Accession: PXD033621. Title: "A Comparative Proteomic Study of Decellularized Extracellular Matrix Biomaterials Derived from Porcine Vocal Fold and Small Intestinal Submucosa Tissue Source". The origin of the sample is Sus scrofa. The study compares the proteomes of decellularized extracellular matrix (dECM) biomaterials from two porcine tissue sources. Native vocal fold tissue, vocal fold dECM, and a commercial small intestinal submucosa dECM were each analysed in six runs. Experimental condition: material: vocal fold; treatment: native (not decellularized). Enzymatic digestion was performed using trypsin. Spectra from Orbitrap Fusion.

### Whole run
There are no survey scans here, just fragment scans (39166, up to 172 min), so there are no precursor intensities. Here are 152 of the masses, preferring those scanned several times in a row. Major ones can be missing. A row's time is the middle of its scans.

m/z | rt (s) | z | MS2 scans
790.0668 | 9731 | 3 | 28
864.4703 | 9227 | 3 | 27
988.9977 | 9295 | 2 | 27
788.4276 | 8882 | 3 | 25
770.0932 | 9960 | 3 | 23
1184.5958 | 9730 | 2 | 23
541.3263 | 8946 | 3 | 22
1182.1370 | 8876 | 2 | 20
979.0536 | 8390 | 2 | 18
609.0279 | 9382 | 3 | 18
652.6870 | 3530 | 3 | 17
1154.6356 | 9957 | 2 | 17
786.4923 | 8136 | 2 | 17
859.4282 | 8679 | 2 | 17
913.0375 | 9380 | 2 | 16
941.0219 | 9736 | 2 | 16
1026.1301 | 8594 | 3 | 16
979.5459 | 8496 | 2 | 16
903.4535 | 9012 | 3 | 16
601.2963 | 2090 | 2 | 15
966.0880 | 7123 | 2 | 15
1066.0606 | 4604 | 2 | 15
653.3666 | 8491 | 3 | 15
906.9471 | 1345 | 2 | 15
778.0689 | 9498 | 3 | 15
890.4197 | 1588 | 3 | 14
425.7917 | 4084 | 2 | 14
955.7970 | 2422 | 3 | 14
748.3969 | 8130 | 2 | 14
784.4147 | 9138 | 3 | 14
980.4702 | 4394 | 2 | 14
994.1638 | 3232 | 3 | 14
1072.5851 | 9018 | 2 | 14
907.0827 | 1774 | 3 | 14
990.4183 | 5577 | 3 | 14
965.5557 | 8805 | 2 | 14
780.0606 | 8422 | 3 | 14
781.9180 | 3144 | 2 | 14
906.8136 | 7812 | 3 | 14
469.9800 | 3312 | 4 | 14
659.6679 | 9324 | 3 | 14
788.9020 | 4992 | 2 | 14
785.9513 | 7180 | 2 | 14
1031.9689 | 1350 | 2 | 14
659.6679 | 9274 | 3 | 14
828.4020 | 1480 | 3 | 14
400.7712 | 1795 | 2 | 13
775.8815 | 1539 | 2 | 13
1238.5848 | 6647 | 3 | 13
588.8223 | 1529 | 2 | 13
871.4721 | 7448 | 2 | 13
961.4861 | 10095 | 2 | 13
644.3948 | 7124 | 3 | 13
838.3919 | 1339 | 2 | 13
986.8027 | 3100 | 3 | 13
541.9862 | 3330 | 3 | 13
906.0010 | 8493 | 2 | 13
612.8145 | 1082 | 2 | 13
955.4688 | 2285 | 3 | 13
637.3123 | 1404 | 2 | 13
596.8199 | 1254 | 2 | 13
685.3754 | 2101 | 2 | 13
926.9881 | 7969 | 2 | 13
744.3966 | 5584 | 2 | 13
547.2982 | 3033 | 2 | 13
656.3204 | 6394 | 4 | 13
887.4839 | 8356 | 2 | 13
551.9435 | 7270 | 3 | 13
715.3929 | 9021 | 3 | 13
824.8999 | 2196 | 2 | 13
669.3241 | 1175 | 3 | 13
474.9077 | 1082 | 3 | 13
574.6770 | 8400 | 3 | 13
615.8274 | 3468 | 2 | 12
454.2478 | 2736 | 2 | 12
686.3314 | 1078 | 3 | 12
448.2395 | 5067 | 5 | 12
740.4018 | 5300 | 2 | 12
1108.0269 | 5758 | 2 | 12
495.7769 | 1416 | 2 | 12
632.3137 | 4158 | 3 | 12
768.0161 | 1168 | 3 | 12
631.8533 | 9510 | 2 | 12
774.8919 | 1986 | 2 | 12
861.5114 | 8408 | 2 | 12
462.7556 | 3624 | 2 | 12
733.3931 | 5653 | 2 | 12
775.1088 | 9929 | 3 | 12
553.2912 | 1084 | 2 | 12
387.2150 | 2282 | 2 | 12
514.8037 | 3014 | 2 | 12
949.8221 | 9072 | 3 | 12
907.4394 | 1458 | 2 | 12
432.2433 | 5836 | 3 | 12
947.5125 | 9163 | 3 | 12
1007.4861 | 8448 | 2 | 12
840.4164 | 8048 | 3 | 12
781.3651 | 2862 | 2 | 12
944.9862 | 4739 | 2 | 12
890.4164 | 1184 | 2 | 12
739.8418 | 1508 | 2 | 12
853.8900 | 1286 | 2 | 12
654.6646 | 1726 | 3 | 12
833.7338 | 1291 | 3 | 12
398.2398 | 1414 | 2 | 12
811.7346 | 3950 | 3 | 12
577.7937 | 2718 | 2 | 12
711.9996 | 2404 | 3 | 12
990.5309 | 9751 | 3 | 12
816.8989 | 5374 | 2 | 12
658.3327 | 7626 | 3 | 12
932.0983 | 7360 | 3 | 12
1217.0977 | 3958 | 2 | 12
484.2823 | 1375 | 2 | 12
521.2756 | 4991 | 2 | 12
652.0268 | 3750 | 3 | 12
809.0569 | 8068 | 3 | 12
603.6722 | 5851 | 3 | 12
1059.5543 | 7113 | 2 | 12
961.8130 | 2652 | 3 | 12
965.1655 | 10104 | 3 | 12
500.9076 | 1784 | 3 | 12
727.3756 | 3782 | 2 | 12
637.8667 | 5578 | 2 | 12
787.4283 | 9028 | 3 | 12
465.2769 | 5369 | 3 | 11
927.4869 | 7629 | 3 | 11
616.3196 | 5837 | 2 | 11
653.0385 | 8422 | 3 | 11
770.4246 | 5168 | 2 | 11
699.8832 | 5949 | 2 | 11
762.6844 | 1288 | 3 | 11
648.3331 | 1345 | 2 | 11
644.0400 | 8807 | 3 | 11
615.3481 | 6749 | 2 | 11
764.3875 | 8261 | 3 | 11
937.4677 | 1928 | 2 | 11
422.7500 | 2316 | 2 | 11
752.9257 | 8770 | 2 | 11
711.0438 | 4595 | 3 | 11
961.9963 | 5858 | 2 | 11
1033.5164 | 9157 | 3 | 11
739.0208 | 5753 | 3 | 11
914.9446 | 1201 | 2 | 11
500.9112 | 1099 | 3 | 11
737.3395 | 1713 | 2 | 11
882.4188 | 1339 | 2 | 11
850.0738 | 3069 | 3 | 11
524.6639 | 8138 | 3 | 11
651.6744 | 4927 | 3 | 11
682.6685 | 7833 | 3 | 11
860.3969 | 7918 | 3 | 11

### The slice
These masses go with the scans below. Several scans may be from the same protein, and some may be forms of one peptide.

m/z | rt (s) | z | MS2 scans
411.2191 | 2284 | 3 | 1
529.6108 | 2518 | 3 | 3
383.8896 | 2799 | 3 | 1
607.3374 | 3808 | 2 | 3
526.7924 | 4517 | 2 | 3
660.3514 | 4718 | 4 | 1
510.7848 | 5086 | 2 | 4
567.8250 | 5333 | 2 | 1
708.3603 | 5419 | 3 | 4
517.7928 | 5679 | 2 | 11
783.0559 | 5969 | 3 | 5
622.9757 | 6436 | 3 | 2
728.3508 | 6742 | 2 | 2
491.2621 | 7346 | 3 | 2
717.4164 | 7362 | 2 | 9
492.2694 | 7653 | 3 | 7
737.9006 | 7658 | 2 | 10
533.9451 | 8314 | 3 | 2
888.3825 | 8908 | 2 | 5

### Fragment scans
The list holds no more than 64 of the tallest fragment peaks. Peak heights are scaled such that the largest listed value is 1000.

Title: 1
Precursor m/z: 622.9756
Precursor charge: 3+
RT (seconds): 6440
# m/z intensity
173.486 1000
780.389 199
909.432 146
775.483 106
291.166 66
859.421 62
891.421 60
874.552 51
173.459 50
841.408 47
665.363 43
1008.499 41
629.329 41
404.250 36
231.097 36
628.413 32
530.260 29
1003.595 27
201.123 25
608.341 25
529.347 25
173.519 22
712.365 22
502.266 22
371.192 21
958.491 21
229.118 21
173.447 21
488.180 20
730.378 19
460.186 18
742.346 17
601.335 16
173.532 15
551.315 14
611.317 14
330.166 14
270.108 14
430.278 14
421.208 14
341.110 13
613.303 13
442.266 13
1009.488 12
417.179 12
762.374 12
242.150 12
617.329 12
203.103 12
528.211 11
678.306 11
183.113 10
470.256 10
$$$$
Fragment matches: 291.17 is y(3) +GSK, 404.25 is y(4) +L, 551.32 is y(5) +F, 608.34 is y(6) +G, 665.36 is y(7) +G, 780.39 is y(8) +N(+0.98), 909.43 is y(9) +E, 1008.50 is y(10) +V, 270.11 is b(3) +GPD, 417.18 is b(4) +F, 530.26 is b(5) +L, 629.33 is b(6) +V, 730.38 is b(7) +T, 859.42 is b(8) +E, 958.49 is b(9) +V, 762.37 is y(8)-H2O, 891.42 is y(9)-H2O, 611.32 is b(6)-H2O, 712.37 is b(7)-H2O, 841.41 is b(8)-H2O, 502.27 is a(5), 601.34 is a(6), 330.17 is int VTE
Best candidate: GPDFLVTEVEN(+0.98)GGFLGSK
Posterior probability: 99%
Source protein: Multifunctional fusion protein (PKM, A0A8D0Y5R0)

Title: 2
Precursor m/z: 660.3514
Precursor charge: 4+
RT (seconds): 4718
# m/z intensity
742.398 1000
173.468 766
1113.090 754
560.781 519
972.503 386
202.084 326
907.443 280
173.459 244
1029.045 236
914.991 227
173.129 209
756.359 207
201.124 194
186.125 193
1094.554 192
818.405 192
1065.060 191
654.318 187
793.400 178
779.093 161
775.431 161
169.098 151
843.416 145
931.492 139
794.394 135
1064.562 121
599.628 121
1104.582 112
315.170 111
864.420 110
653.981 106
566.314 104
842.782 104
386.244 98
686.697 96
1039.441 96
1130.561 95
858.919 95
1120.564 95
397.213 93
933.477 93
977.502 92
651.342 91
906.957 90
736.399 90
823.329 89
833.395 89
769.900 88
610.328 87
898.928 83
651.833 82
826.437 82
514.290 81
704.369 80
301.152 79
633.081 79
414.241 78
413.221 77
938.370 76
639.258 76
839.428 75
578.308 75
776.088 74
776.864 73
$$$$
Fragment matches: 704.37 is y(6), 818.41 is y(7) +N, 931.49 is y(8) +L, 1094.55 is y(9) +Y, 914.99 is y(15)(2+), 610.33 is y(15)(3+), 972.50 is y(16)(2+) +N(+0.98), 1029.05 is y(17)(2+) +I, 1064.56 is y(18)(2+) +A, 1113.09 is y(19)(2+) +P, 742.40 is y(19)(3+), 775.43 is y(20)(3+) +V, 201.12 is b(2) +IS, 315.17 is b(3) +N, 414.24 is b(4) +V, 1104.58 is y(19)-NH3(2+), 397.21 is b(4)-NH3, 173.13 is a(2), 386.24 is a(4), 169.10 is int PA, 202.08 is int SN, 301.15 is int SNV, 1065.06 is y(18)(2+) iso1
Best candidate: ISNVPAIN(+0.98)NKLEHLYLNNNSIEK
Posterior probability: 85%
Competing matches: ISNVPAINN(+0.98)KLEHLYLNNNSIEK - 15%
Source protein: Proline and arginine rich end leucine rich repeat protein (PRELP, A0A8D0N186)

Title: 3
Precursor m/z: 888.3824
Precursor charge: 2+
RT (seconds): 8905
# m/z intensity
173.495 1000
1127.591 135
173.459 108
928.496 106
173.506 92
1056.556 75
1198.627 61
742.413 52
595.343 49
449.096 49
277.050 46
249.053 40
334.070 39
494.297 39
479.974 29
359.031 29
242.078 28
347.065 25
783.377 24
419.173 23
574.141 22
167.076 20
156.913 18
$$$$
Fragment matches: 494.30 is y(4), 595.34 is y(5) +T, 742.41 is y(6) +F, 928.50 is y(7) +W, 1056.56 is y(8) +Q, 1127.59 is y(9) +A, 1198.63 is y(10) +A, 277.05 is b(2) +DC(+58.01), 334.07 is b(3) +G, 449.10 is b(4) +D, 249.05 is a(2)
Best candidate: DC(+58.01)GDEAAQWFTSFLK
Posterior probability: 99%
Source protein: Mitochondrial amidoxime reducing component 2 (A0A480MK06)

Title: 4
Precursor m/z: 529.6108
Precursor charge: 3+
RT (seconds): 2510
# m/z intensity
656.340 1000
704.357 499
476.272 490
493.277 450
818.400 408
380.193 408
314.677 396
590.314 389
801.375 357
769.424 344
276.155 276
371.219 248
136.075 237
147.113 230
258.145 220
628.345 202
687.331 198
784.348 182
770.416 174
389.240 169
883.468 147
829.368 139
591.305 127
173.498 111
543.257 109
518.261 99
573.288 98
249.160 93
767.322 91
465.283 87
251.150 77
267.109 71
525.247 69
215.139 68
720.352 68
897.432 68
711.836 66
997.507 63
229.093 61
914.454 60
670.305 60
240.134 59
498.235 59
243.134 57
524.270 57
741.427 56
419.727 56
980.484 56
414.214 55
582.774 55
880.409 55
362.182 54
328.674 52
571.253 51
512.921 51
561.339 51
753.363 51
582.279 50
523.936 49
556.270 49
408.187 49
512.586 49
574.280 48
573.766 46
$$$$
Fragment matches: 147.11 is y(1) +K, 276.16 is y(2) +E, 389.24 is y(3) +I, 476.27 is y(4) +S, 590.31 is y(5) +N, 704.36 is y(6) +N, 818.40 is y(7) +N, 243.13 is b(2) +LE, 380.19 is b(3) +H, 493.28 is b(4) +L, 656.34 is b(5) +Y, 328.67 is b(5)(2+), 769.42 is b(6) +L, 883.47 is b(7) +N, 997.51 is b(8) +N, 258.15 is y(2)-H2O, 573.29 is y(5)-NH3, 687.33 is y(6)-NH3, 801.38 is y(7)-NH3, 914.45 is y(8)-NH3, 362.18 is b(3)-H2O, 980.48 is b(8)-NH3, 215.14 is a(2), 465.28 is a(4), 628.35 is a(5), 741.43 is a(6), 523.94 is parent-NH3(3+), 229.09 is int NN, 251.15 is int HL, 267.11 is int EH, 414.21 is int HLY, 543.26 is int EHLY, 136.08 is immonium Y, 524.27 is parent-NH3(3+) iso1
Best candidate: LEHLYLNNNSIEK
Posterior probability: 99%
Source protein: Proline and arginine rich end leucine rich repeat protein (PRELP, A0A8D0N186)

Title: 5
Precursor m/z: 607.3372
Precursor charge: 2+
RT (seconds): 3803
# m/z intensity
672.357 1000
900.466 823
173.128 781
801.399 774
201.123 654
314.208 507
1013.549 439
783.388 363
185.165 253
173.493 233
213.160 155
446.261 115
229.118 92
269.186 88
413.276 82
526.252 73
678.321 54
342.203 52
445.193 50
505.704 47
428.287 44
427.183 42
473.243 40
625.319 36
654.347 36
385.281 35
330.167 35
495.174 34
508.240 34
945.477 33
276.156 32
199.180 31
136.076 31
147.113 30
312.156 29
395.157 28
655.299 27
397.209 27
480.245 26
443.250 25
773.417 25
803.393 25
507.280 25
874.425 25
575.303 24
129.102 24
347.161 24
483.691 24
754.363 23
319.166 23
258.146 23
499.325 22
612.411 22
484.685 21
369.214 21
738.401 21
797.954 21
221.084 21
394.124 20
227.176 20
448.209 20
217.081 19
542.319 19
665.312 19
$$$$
Fragment matches: 147.11 is y(1) +K, 276.16 is y(2) +E, 446.26 is y(4) +GL, 575.30 is y(5) +E, 672.36 is y(6) +P, 801.40 is y(7) +E, 900.47 is y(8) +V, 1013.55 is y(9) +L, 507.28 is y(9)(2+), 201.12 is b(2) +SL, 314.21 is b(3) +L, 413.28 is b(4) +V, 542.32 is b(5) +E, 129.10 is y(1)-H2O, 258.15 is y(2)-H2O, 654.35 is y(6)-H2O, 783.39 is y(7)-H2O, 173.13 is a(2), 385.28 is a(4), 185.17 is int LV-CO, 199.18 is int LL-CO, 213.16 is int LV, 227.18 is int LL, 229.12 is int VE, 342.20 is int LVE, 397.21 is int PEGL, 526.25 is int PEGLE
Best candidate: SLLVEPEGLEK
Posterior probability: 99%
Source protein: Alpha-2-macroglobulin (A2M, A0A8D1N1B1)

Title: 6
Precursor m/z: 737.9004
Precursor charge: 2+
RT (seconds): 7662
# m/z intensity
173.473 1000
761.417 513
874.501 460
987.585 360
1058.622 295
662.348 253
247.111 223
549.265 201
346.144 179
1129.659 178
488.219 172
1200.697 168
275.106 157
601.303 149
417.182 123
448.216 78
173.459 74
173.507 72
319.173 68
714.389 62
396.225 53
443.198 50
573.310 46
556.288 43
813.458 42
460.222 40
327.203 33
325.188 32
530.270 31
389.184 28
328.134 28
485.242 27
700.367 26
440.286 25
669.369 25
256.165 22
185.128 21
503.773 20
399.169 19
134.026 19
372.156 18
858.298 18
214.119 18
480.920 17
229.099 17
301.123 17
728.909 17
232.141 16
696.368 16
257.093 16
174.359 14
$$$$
Fragment matches: 232.14 is y(2) +GR, 319.17 is y(3) +S, 448.22 is y(4) +E, 549.27 is y(5) +T, 662.35 is y(6) +L, 761.42 is y(7) +V, 874.50 is y(8) +I, 987.59 is y(9) +L, 1058.62 is y(10) +A, 1129.66 is y(11) +A, 1200.70 is y(12) +A, 275.11 is b(2) +C(+58.01)L, 346.14 is b(3) +A, 417.18 is b(4) +A, 488.22 is b(5) +A, 601.30 is b(6) +L, 714.39 is b(7) +I, 813.46 is b(8) +V, 257.09 is b(2)-H2O, 328.13 is b(3)-H2O, 399.17 is b(4)-H2O, 134.03 is a(1), 247.11 is a(2), 389.18 is a(4), 460.22 is a(5), 573.31 is a(6), 185.13 is int LA, 214.12 is int AAA, 256.17 is int LAA, 327.20 is int LAAA
Best candidate: C(+58.01)LAAALIVLTESGR
Posterior probability: 99%
Source protein: Multifunctional fusion protein (PKM, A0A8D0Y5R0)

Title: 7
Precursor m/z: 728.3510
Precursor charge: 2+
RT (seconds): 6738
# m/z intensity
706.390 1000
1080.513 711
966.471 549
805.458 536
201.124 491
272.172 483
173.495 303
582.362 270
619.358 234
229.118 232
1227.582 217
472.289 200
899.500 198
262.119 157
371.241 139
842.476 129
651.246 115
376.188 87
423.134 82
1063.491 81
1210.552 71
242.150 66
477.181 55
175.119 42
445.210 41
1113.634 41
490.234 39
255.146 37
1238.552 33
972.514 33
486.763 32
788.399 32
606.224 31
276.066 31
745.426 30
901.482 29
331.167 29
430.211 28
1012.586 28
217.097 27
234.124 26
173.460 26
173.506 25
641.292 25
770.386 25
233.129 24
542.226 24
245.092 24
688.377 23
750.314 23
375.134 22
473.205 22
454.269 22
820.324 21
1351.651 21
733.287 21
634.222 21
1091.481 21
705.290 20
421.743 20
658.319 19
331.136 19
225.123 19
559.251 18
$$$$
Fragment matches: 175.12 is y(1) +R, 272.17 is y(2) +P, 371.24 is y(3) +V, 472.29 is y(4) +T, 619.36 is y(5) +F, 706.39 is y(6) +S, 805.46 is y(7) +V, 966.47 is y(8) +C(+58.01), 1080.51 is y(9) +N, 1227.58 is y(10) +F, 229.12 is b(2) +DL, 376.19 is b(3) +F, 490.23 is b(4) +N, 651.25 is b(5) +C(+58.01), 750.31 is b(6) +V, 255.15 is y(2)-NH3, 688.38 is y(6)-H2O, 1063.49 is y(9)-NH3, 1210.55 is y(10)-NH3, 473.21 is b(4)-NH3, 634.22 is b(5)-NH3, 733.29 is b(6)-NH3, 820.32 is b(7)-NH3, 201.12 is a(2), 234.12 is int FN-CO, 262.12 is int FN, 276.07 is int NC(+58.01), 375.13 is int NC(+58.01)V, 423.13 is int FNC(+58.01)
Best candidate: DLFNC(+58.01)VSFTVPR
Posterior probability: 99%
Source protein: Alpha-2-macroglobulin (A2M, A0A8D1N1B1)
Probable second peptide in the scan: LQFTPNSIAVTLGPYPPGLAK/3 at m/z 728.74, with 242.15 is b(2), 582.36 is y(6), 745.43 is y(7), 788.40 is b(7), 842.48 is y(8), 899.50 is y(9), 901.48 is b(8), 972.51 is b(9), 1012.59 is y(10), 1113.63 is y(11)

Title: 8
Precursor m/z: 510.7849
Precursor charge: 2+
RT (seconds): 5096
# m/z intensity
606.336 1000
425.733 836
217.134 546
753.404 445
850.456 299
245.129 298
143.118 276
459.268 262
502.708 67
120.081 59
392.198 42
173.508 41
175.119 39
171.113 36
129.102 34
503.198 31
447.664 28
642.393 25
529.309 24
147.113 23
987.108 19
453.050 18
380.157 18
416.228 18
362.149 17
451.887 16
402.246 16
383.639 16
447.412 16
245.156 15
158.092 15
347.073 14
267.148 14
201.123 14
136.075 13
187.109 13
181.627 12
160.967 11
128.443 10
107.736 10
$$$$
Fragment matches: 175.12 is y(1) +R, 402.25 is y(3) +QV, 459.27 is y(4) +G, 606.34 is y(5) +F, 753.40 is y(6) +F, 850.46 is y(7) +P, 425.73 is y(7)(2+), 171.11 is b(2) +GI, 158.09 is y(1)-NH3, 143.12 is a(2), 217.13 is int PF-CO, 245.13 is int PF, 392.20 is int PFF, 120.08 is immonium F
Best candidate: GIPFFGQVR
Posterior probability: 99%
Source protein: Alpha-2-macroglobulin (A2M, A0A8D1N1B1)

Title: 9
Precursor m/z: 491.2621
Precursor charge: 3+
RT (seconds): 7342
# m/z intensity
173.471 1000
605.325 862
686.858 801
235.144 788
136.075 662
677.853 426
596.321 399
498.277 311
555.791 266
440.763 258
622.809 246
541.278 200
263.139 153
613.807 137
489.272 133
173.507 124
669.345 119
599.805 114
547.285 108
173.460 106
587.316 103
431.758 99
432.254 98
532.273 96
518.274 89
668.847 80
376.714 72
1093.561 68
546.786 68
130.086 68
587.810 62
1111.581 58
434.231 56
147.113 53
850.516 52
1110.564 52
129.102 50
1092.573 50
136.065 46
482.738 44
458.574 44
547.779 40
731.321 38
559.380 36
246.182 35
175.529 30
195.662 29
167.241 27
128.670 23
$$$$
Fragment matches: 147.11 is y(1) +K, 246.18 is y(2) +V, 559.38 is y(5) +SLL, 498.28 is y(9)(2+), 1110.56 is y(10) +D, 555.79 is y(10)(2+), 605.33 is y(11)(2+) +V, 686.86 is y(12)(2+) +Y, 263.14 is b(2) +VY, 129.10 is y(1)-H2O, 130.09 is y(1)-NH3, 489.27 is y(9)-H2O(2+), 1092.57 is y(10)-H2O, 546.79 is y(10)-H2O(2+), 596.32 is y(11)-H2O(2+), 677.85 is y(12)-H2O(2+), 235.14 is a(2), 136.08 is immonium Y
Best candidate: VYVDDGLISLLVK plus a calcium ion in place of two protons (+37.947 Da), site not determined
Posterior probability: 90%
Source protein: Multifunctional fusion protein (PKM, A0A8D0Y5R0)

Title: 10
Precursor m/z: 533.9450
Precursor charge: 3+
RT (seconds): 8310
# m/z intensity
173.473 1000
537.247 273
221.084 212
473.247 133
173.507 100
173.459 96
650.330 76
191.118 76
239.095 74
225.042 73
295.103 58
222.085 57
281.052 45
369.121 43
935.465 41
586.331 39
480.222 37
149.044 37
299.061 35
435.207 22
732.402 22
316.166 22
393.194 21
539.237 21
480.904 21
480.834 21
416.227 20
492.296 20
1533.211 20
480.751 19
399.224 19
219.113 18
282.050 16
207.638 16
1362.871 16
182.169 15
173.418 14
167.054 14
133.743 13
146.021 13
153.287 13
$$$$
Fragment matches: 393.19 is y(3) +AM(+15.99)R, 480.22 is y(4) +S, 537.25 is y(5) +G, 650.33 is y(6) +L, 935.47 is y(9) +GDL, 219.11 is b(2) +AF, 416.23 is y(4)-CH4SO, 473.25 is y(5)-CH4SO, 586.33 is y(6)-CH4SO, 435.21 is b(4)-H2O, 191.12 is a(2)
Best candidate: AFFSVLGDLLGSAM(+15.99)R
Posterior probability: 90%
Source protein: Alpha-2-macroglobulin (A2M, A0A8D1N1B1)

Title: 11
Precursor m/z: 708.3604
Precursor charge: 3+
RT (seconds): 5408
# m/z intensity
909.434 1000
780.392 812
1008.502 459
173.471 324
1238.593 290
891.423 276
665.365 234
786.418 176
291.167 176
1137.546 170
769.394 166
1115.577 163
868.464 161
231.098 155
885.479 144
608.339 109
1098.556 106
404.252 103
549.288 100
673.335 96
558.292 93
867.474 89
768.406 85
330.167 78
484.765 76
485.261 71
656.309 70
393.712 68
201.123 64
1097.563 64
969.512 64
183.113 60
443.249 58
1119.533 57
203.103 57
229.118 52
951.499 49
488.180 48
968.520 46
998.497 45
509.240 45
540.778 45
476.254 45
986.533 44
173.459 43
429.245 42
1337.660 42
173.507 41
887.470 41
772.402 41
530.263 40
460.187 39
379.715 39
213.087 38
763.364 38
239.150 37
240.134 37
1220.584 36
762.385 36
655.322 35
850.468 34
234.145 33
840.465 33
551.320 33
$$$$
Relative to scan 1, the neutral mass is about 256.15 Da heavier. The peaks in common include that scan's y(3), y(4), y(5), y(6), y(7), y(8), y(9) and y(10). Shifted by that mass: that scan's b(4) to 673.34 (b(6) here), b(5) to 786.42 (b(7) here), b(6) to 885.48 (b(8) here), b(7) to 986.53 (b(9) here), b(8) to 1115.58 (b(10) here).
Fragment matches: 234.15 is y(2) +SK, 291.17 is y(3) +G, 404.25 is y(4) +L, 551.32 is y(5) +F, 608.34 is y(6) +G, 665.37 is y(7) +G, 780.39 is y(8) +N(+0.98), 909.43 is y(9) +E, 1008.50 is y(10) +V, 1137.55 is y(11) +E, 1238.59 is y(12) +T, 1337.66 is y(13) +V, 673.34 is b(6), 786.42 is b(7) +L, 393.71 is b(7)(2+), 885.48 is b(8) +V, 443.25 is b(8)(2+), 986.53 is b(9) +T, 1115.58 is b(10) +E, 558.29 is b(10)(2+), 762.39 is y(8)-H2O, 763.36 is y(8)-NH3, 891.42 is y(9)-H2O, 1119.53 is y(11)-H2O, 1220.58 is y(12)-H2O, 239.15 is b(2)-H2O, 240.13 is b(2)-NH3, 509.24 is b(5)-NH3, 655.32 is b(6)-H2O, 656.31 is b(6)-NH3, 768.41 is b(7)-H2O, 769.39 is b(7)-NH3, 867.47 is b(8)-H2O, 868.46 is b(8)-NH3, 968.52 is b(9)-H2O, 969.51 is b(9)-NH3, 484.77 is b(9)-H2O(2+), 485.26 is b(9)-NH3(2+), 1097.56 is b(10)-H2O, 1098.56 is b(10)-NH3, 549.29 is b(10)-H2O(2+), 183.11 is int VT-H2O, 201.12 is int VT, 203.10 is int TE-CO, 213.09 is int PD, 229.12 is int EV, 231.10 is int TE, 330.17 is int VTE
Best candidate: QKGPDFLVTEVEN(+0.98)GGFLGSK
Posterior probability: 99%
Source protein: Multifunctional fusion protein (PKM, A0A8D0Y5R0)

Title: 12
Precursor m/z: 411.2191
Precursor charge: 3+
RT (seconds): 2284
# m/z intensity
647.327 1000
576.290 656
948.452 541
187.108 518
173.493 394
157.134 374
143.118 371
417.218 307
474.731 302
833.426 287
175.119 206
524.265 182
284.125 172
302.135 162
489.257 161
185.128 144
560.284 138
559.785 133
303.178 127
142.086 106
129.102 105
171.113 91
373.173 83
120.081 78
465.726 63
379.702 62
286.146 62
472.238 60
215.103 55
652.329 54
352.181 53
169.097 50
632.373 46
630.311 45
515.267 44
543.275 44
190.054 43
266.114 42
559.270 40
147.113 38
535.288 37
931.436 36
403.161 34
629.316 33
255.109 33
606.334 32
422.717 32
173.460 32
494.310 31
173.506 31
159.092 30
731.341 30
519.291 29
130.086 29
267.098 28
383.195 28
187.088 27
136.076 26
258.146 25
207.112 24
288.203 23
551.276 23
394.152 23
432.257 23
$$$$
Fragment matches: 175.12 is y(1) +R, 303.18 is y(2) +Q, 489.26 is y(3) +W, 576.29 is y(4) +S, 647.33 is y(5) +A, 833.43 is y(6) +K(+58.01), 417.22 is y(6)(2+), 948.45 is y(7) +D, 474.73 is y(7)(2+), 524.27 is y(8)(2+) +V, 559.79 is y(9)(2+) +A, 185.13 is b(2) +LA, 629.32 is y(5)-H2O, 931.44 is y(7)-NH3, 465.73 is y(7)-H2O(2+), 551.28 is y(9)-NH3(2+), 157.13 is a(2), 143.12 is int AV-CO, 171.11 is int AV, 187.11 is int VD-CO, 215.10 is int VD, 258.15 is int K(+58.01)A, 302.14 is int DK(+58.01), 373.17 is int DK(+58.01)A, 472.24 is int AVDK(+58.01), 159.09 is immonium W, 560.28 is y(9)(2+) iso1
Best candidate: LAVDK(+58.01)ASWQR
Posterior probability: 75%
Source protein: IgG heavy chain (IGHG, L8B0R9), if the peptide is right

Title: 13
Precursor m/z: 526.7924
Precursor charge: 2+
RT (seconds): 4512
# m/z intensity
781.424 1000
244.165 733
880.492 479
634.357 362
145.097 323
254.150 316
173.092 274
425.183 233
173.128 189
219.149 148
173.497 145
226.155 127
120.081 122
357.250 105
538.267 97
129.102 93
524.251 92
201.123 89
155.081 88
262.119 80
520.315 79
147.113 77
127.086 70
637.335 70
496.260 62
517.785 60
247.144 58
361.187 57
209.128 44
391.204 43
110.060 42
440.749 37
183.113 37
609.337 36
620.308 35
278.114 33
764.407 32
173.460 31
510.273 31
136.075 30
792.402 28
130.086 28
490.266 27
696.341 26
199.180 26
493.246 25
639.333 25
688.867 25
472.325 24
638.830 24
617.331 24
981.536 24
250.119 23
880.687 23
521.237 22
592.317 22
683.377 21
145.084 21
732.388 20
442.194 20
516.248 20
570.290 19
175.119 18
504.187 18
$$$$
Fragment matches: 147.11 is y(1) +K, 244.17 is y(2) +P, 357.25 is y(3) +L, 520.32 is y(4) +Y, 634.36 is y(5) +N, 781.42 is y(6) +F, 880.49 is y(7) +V, 440.75 is y(7)(2+), 981.54 is y(8) +T, 173.09 is b(2) +AT, 696.34 is b(6), 129.10 is y(1)-H2O, 130.09 is y(1)-NH3, 226.16 is y(2)-H2O, 617.33 is y(5)-NH3, 155.08 is b(2)-H2O, 254.15 is b(3)-H2O, 516.25 is b(5)-NH3, 145.10 is a(2), 517.79 is parent-H2O(2+), 173.13 is int TV-CO, 183.11 is int TV-H2O, 201.12 is int TV, 219.15 is int VF-CO, 247.14 is int VF, 250.12 is int NY-CO, 262.12 is int FN, 278.11 is int NY, 361.19 is int VFN, 425.18 is int FNY, 524.25 is int VFNY, 538.27 is int FNYL, 120.08 is immonium F, 136.08 is immonium Y
Best candidate: ATVFNYLPK
Posterior probability: 99%
Source protein: Alpha-2-macroglobulin (A2M, A0A8D1N1B1)

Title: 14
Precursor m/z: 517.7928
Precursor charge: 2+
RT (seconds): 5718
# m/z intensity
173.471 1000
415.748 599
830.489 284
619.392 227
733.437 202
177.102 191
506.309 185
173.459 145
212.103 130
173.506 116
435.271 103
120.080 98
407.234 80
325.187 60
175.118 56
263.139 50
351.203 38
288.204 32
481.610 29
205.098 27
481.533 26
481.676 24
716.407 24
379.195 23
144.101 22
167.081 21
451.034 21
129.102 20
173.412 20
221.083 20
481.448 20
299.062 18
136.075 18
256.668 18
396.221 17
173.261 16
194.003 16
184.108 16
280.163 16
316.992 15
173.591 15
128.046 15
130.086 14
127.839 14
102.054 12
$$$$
Fragment matches: 175.12 is y(1) +R, 288.20 is y(2) +I, 435.27 is y(3) +F, 506.31 is y(4) +A, 619.39 is y(5) +L, 733.44 is y(6) +N, 830.49 is y(7) +P, 415.75 is y(7)(2+), 205.10 is b(2) +GF, 716.41 is y(6)-NH3, 407.23 is y(7)-NH3(2+), 177.10 is a(2), 184.11 is int PN-CO, 212.10 is int PN, 325.19 is int PNL, 120.08 is immonium F
Best candidate: GFPNLAFIR
Posterior probability: 99%
Source protein: Proline and arginine rich end leucine rich repeat protein (PRELP, A0A8D0N186)

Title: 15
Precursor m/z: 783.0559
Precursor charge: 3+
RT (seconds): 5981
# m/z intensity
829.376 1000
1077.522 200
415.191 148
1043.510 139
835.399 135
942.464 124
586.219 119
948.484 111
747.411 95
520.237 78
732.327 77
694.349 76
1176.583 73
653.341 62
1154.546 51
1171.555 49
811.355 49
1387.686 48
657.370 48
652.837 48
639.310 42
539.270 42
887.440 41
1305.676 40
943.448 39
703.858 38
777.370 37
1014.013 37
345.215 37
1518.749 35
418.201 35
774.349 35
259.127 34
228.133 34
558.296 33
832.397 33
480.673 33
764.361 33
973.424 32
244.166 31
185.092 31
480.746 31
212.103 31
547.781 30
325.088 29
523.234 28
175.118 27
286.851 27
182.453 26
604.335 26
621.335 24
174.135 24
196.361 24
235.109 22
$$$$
Fragment matches: 244.17 is y(2) +PK, 732.33 is y(6), 829.38 is y(7) +P, 415.19 is y(7)(2+), 942.46 is y(8) +L, 1043.51 is y(9) +T, 1171.56 is y(10) +Q, 520.24 is b(4), 764.36 is b(6) +PF, 835.40 is b(7) +A, 418.20 is b(7)(2+), 948.48 is b(8) +L, 1077.52 is b(9) +E, 539.27 is b(9)(2+), 1176.58 is b(10) +V, 652.84 is b(11)(2+) +Q, 811.36 is y(7)-H2O, 1154.55 is y(10)-NH3, 1387.69 is b(12)-H2O, 694.35 is b(12)-H2O(2+), 777.37 is parent-NH3(3+), 228.13 is int VQ, 558.30 is int PFALE, 586.22 is int PPTC(+58.01)E, 653.34 is b(11)(2+) iso1
Best candidate: KEDFPFALEVQTLPPTC(+58.01)EPK
Posterior probability: 99%
Source protein: Alpha-2-macroglobulin (A2M, A0A8D1N1B1)

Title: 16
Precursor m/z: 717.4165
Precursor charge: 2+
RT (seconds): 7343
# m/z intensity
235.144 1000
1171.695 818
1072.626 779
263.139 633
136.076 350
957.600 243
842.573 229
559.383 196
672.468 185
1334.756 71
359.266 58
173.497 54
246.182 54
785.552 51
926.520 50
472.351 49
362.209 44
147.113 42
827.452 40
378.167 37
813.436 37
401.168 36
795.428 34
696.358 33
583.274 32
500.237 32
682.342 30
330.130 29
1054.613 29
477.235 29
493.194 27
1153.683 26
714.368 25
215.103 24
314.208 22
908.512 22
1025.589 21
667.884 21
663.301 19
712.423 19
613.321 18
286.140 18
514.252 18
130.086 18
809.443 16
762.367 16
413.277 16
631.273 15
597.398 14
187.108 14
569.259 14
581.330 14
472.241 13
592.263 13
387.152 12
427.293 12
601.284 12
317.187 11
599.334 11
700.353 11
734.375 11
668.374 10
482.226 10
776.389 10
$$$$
Against scan 9, the neutral mass is about 37.95 Da lighter. The peaks in common include that scan's b(2), y(1), y(2) and y(5). Moved by the same mass, divided by the ion's charge: that scan's y(10) to 1072.63, y(12)(2+) to 667.88.
Fragment matches: 147.11 is y(1) +K, 246.18 is y(2) +V, 359.27 is y(3) +L, 472.35 is y(4) +L, 559.38 is y(5) +S, 672.47 is y(6) +I, 785.55 is y(7) +L, 842.57 is y(8) +G, 957.60 is y(9) +D, 1072.63 is y(10) +D, 1171.70 is y(11) +V, 1334.76 is y(12) +Y, 667.88 is y(12)(2+), 263.14 is b(2) +VY, 362.21 is b(3) +V, 477.24 is b(4) +D, 592.26 is b(5) +D, 762.37 is b(7) +GL, 130.09 is y(1)-NH3, 413.28 is y(8)-NH3(2+), 1054.61 is y(10)-H2O, 1153.68 is y(11)-H2O, 631.27 is b(6)-H2O, 235.14 is a(2), 734.38 is a(7), 187.11 is int VD-CO, 215.10 is int VD, 286.14 is int DGL, 314.21 is int LIS, 330.13 is int VDD, 378.17 is int YVD, 387.15 is int VDDG, 401.17 is int DDGL, 427.29 is int LISL, 493.19 is int YVDD, 136.08 is immonium Y
Best candidate: VYVDDGLISLLVK
Posterior probability: 99%
Source protein: Multifunctional fusion protein (PKM, A0A8D0Y5R0)

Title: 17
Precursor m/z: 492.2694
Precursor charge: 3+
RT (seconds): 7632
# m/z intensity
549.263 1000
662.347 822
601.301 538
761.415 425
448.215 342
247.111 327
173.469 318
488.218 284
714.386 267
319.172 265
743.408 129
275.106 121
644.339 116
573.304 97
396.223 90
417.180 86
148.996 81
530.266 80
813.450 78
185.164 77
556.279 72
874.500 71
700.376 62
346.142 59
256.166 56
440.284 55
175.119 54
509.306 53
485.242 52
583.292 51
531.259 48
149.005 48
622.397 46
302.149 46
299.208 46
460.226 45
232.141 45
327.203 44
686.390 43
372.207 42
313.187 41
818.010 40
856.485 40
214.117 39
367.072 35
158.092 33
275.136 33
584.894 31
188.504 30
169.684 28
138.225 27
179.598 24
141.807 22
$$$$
Same neutral mass as scan 6, in a different charge state. The peaks in common include scan 6's b(8), y(2), y(3), y(4), y(5), y(6), y(7) and y(8).
Fragment matches: 175.12 is y(1) +R, 232.14 is y(2) +G, 319.17 is y(3) +S, 448.22 is y(4) +E, 549.26 is y(5) +T, 275.14 is y(5)(2+), 662.35 is y(6) +L, 761.42 is y(7) +V, 874.50 is y(8) +I, 275.11 is b(2) +C(+58.01)L, 346.14 is b(3) +A, 417.18 is b(4) +A, 488.22 is b(5) +A, 601.30 is b(6) +L, 714.39 is b(7) +I, 813.45 is b(8) +V, 158.09 is y(1)-NH3, 302.15 is y(3)-NH3, 644.34 is y(6)-H2O, 743.41 is y(7)-H2O, 372.21 is y(7)-H2O(2+), 856.49 is y(8)-H2O, 583.29 is b(6)-H2O, 247.11 is a(2), 573.30 is a(6), 686.39 is a(7), 214.12 is int AAA, 256.17 is int LAA, 327.20 is int LAAA
Best candidate: C(+58.01)LAAALIVLTESGR
Posterior probability: 99%
Source protein: Multifunctional fusion protein (PKM, A0A8D0Y5R0)

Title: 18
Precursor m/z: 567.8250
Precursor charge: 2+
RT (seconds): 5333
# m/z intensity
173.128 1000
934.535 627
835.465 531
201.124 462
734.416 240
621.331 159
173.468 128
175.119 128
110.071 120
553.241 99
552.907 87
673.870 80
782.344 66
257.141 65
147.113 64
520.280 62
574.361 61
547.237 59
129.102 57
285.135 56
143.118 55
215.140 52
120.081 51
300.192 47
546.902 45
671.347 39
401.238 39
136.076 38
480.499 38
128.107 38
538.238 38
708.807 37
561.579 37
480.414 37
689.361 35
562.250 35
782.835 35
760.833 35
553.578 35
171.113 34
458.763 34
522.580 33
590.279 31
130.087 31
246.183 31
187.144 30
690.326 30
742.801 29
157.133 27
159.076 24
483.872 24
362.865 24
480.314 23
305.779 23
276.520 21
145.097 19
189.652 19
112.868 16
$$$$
Fragment matches: 147.11 is y(1) +K, 246.18 is y(2) +V, 520.28 is y(4) +C(+58.01)L, 621.33 is y(5) +T, 734.42 is y(6) +L, 835.47 is y(7) +T, 934.54 is y(8) +V, 201.12 is b(2) +SI, 300.19 is b(3) +V, 401.24 is b(4) +T, 129.10 is y(1)-H2O, 130.09 is y(1)-NH3, 458.76 is y(8)-H2O(2+), 173.13 is a(2), 187.14 is int TL-CO, 215.14 is int TL
Best candidate: SIVTLTC(+58.01)LVK
Posterior probability: 99%
Source protein: a variant or close relative of IgG heavy chain (IGHG, L8B0R9)

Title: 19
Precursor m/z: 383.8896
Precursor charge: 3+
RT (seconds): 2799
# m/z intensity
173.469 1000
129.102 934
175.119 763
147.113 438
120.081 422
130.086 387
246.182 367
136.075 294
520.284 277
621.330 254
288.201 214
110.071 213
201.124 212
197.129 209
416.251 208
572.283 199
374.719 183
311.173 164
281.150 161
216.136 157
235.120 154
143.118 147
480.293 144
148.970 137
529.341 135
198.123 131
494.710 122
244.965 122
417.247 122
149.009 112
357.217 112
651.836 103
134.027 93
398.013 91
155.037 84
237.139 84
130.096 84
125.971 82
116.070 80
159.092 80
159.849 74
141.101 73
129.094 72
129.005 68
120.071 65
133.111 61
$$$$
Fragment matches: 147.11 is y(1) +K, 246.18 is y(2) +V, 520.28 is y(4) +C(+58.01)L, 621.33 is y(5) +T, 311.17 is y(5)(2+), 216.14 is b(2) +SK, 416.25 is b(4) +VT, 529.34 is b(5) +L, 129.10 is y(1)-H2O, 130.09 is y(1)-NH3, 198.12 is b(2)-H2O
Best candidate: SKVTLTC(+58.01)LVK
Posterior probability: 99%
Source protein: a variant or close relative of IgG heavy chain (IGHG, L8B0R9)

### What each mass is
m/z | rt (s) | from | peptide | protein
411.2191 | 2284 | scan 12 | LAVDK(+58.01)ASWQR (uncertain) | IGHG, if the peptide is right
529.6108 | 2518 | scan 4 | LEHLYLNNNSIEK | PRELP
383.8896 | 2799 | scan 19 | SKVTLTC(+58.01)LVK | a variant or close relative of IGHG
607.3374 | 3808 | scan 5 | SLLVEPEGLEK | A2M
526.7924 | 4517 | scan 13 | ATVFNYLPK | A2M
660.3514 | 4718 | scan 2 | ISNVPAIN(+0.98)NKLEHLYLNNNSIEK (site uncertain) | PRELP
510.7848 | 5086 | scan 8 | GIPFFGQVR | A2M
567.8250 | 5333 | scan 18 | SIVTLTC(+58.01)LVK | a variant or close relative of IGHG
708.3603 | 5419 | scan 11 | QKGPDFLVTEVEN(+0.98)GGFLGSK | PKM
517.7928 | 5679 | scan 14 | GFPNLAFIR | PRELP
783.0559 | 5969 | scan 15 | KEDFPFALEVQTLPPTC(+58.01)EPK | A2M
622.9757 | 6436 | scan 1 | GPDFLVTEVEN(+0.98)GGFLGSK | PKM
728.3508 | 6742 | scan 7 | DLFNC(+58.01)VSFTVPR | A2M
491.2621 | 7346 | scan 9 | VYVDDGLISLLVK + a calcium ion in place of two protons (+37.947 Da) (site open) | PKM
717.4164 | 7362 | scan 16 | VYVDDGLISLLVK | PKM
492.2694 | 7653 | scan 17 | C(+58.01)LAAALIVLTESGR | PKM
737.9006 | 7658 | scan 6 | C(+58.01)LAAALIVLTESGR | PKM
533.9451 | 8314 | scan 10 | AFFSVLGDLLGSAM(+15.99)R | A2M
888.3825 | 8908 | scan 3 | DC(+58.01)GDEAAQWFTSFLK | Mitochondrial amidoxime reducing component 2 (A0A480MK06)

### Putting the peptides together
- Scans 1, 6, 9, 11, 16 and 17: 4 peptides of Multifunctional fusion protein (PKM, A0A8D0Y5R0). These scans cover residues 780-812 and 1029-1042 of its 1137 residues.
- Scans 2, 4 and 14: 3 peptides of Proline and arginine rich end leucine rich repeat protein (PRELP, A0A8D0N186). These scans cover residues 306-314 and 345-367 of its 424 residues.
- Scans 5, 7, 8, 10, 13 and 15: 6 peptides of Alpha-2-macroglobulin (A2M, A0A8D1N1B1). These scans cover residues 82-93, 410-418, 865-873, 955-965, 999-1013 and 1389-1408 of its 1526 residues.
- Scans 18 and 19: 2 peptides of IgG heavy chain (IGHG, L8B0R9) or of its close relatives. Scan 12 may belong here too.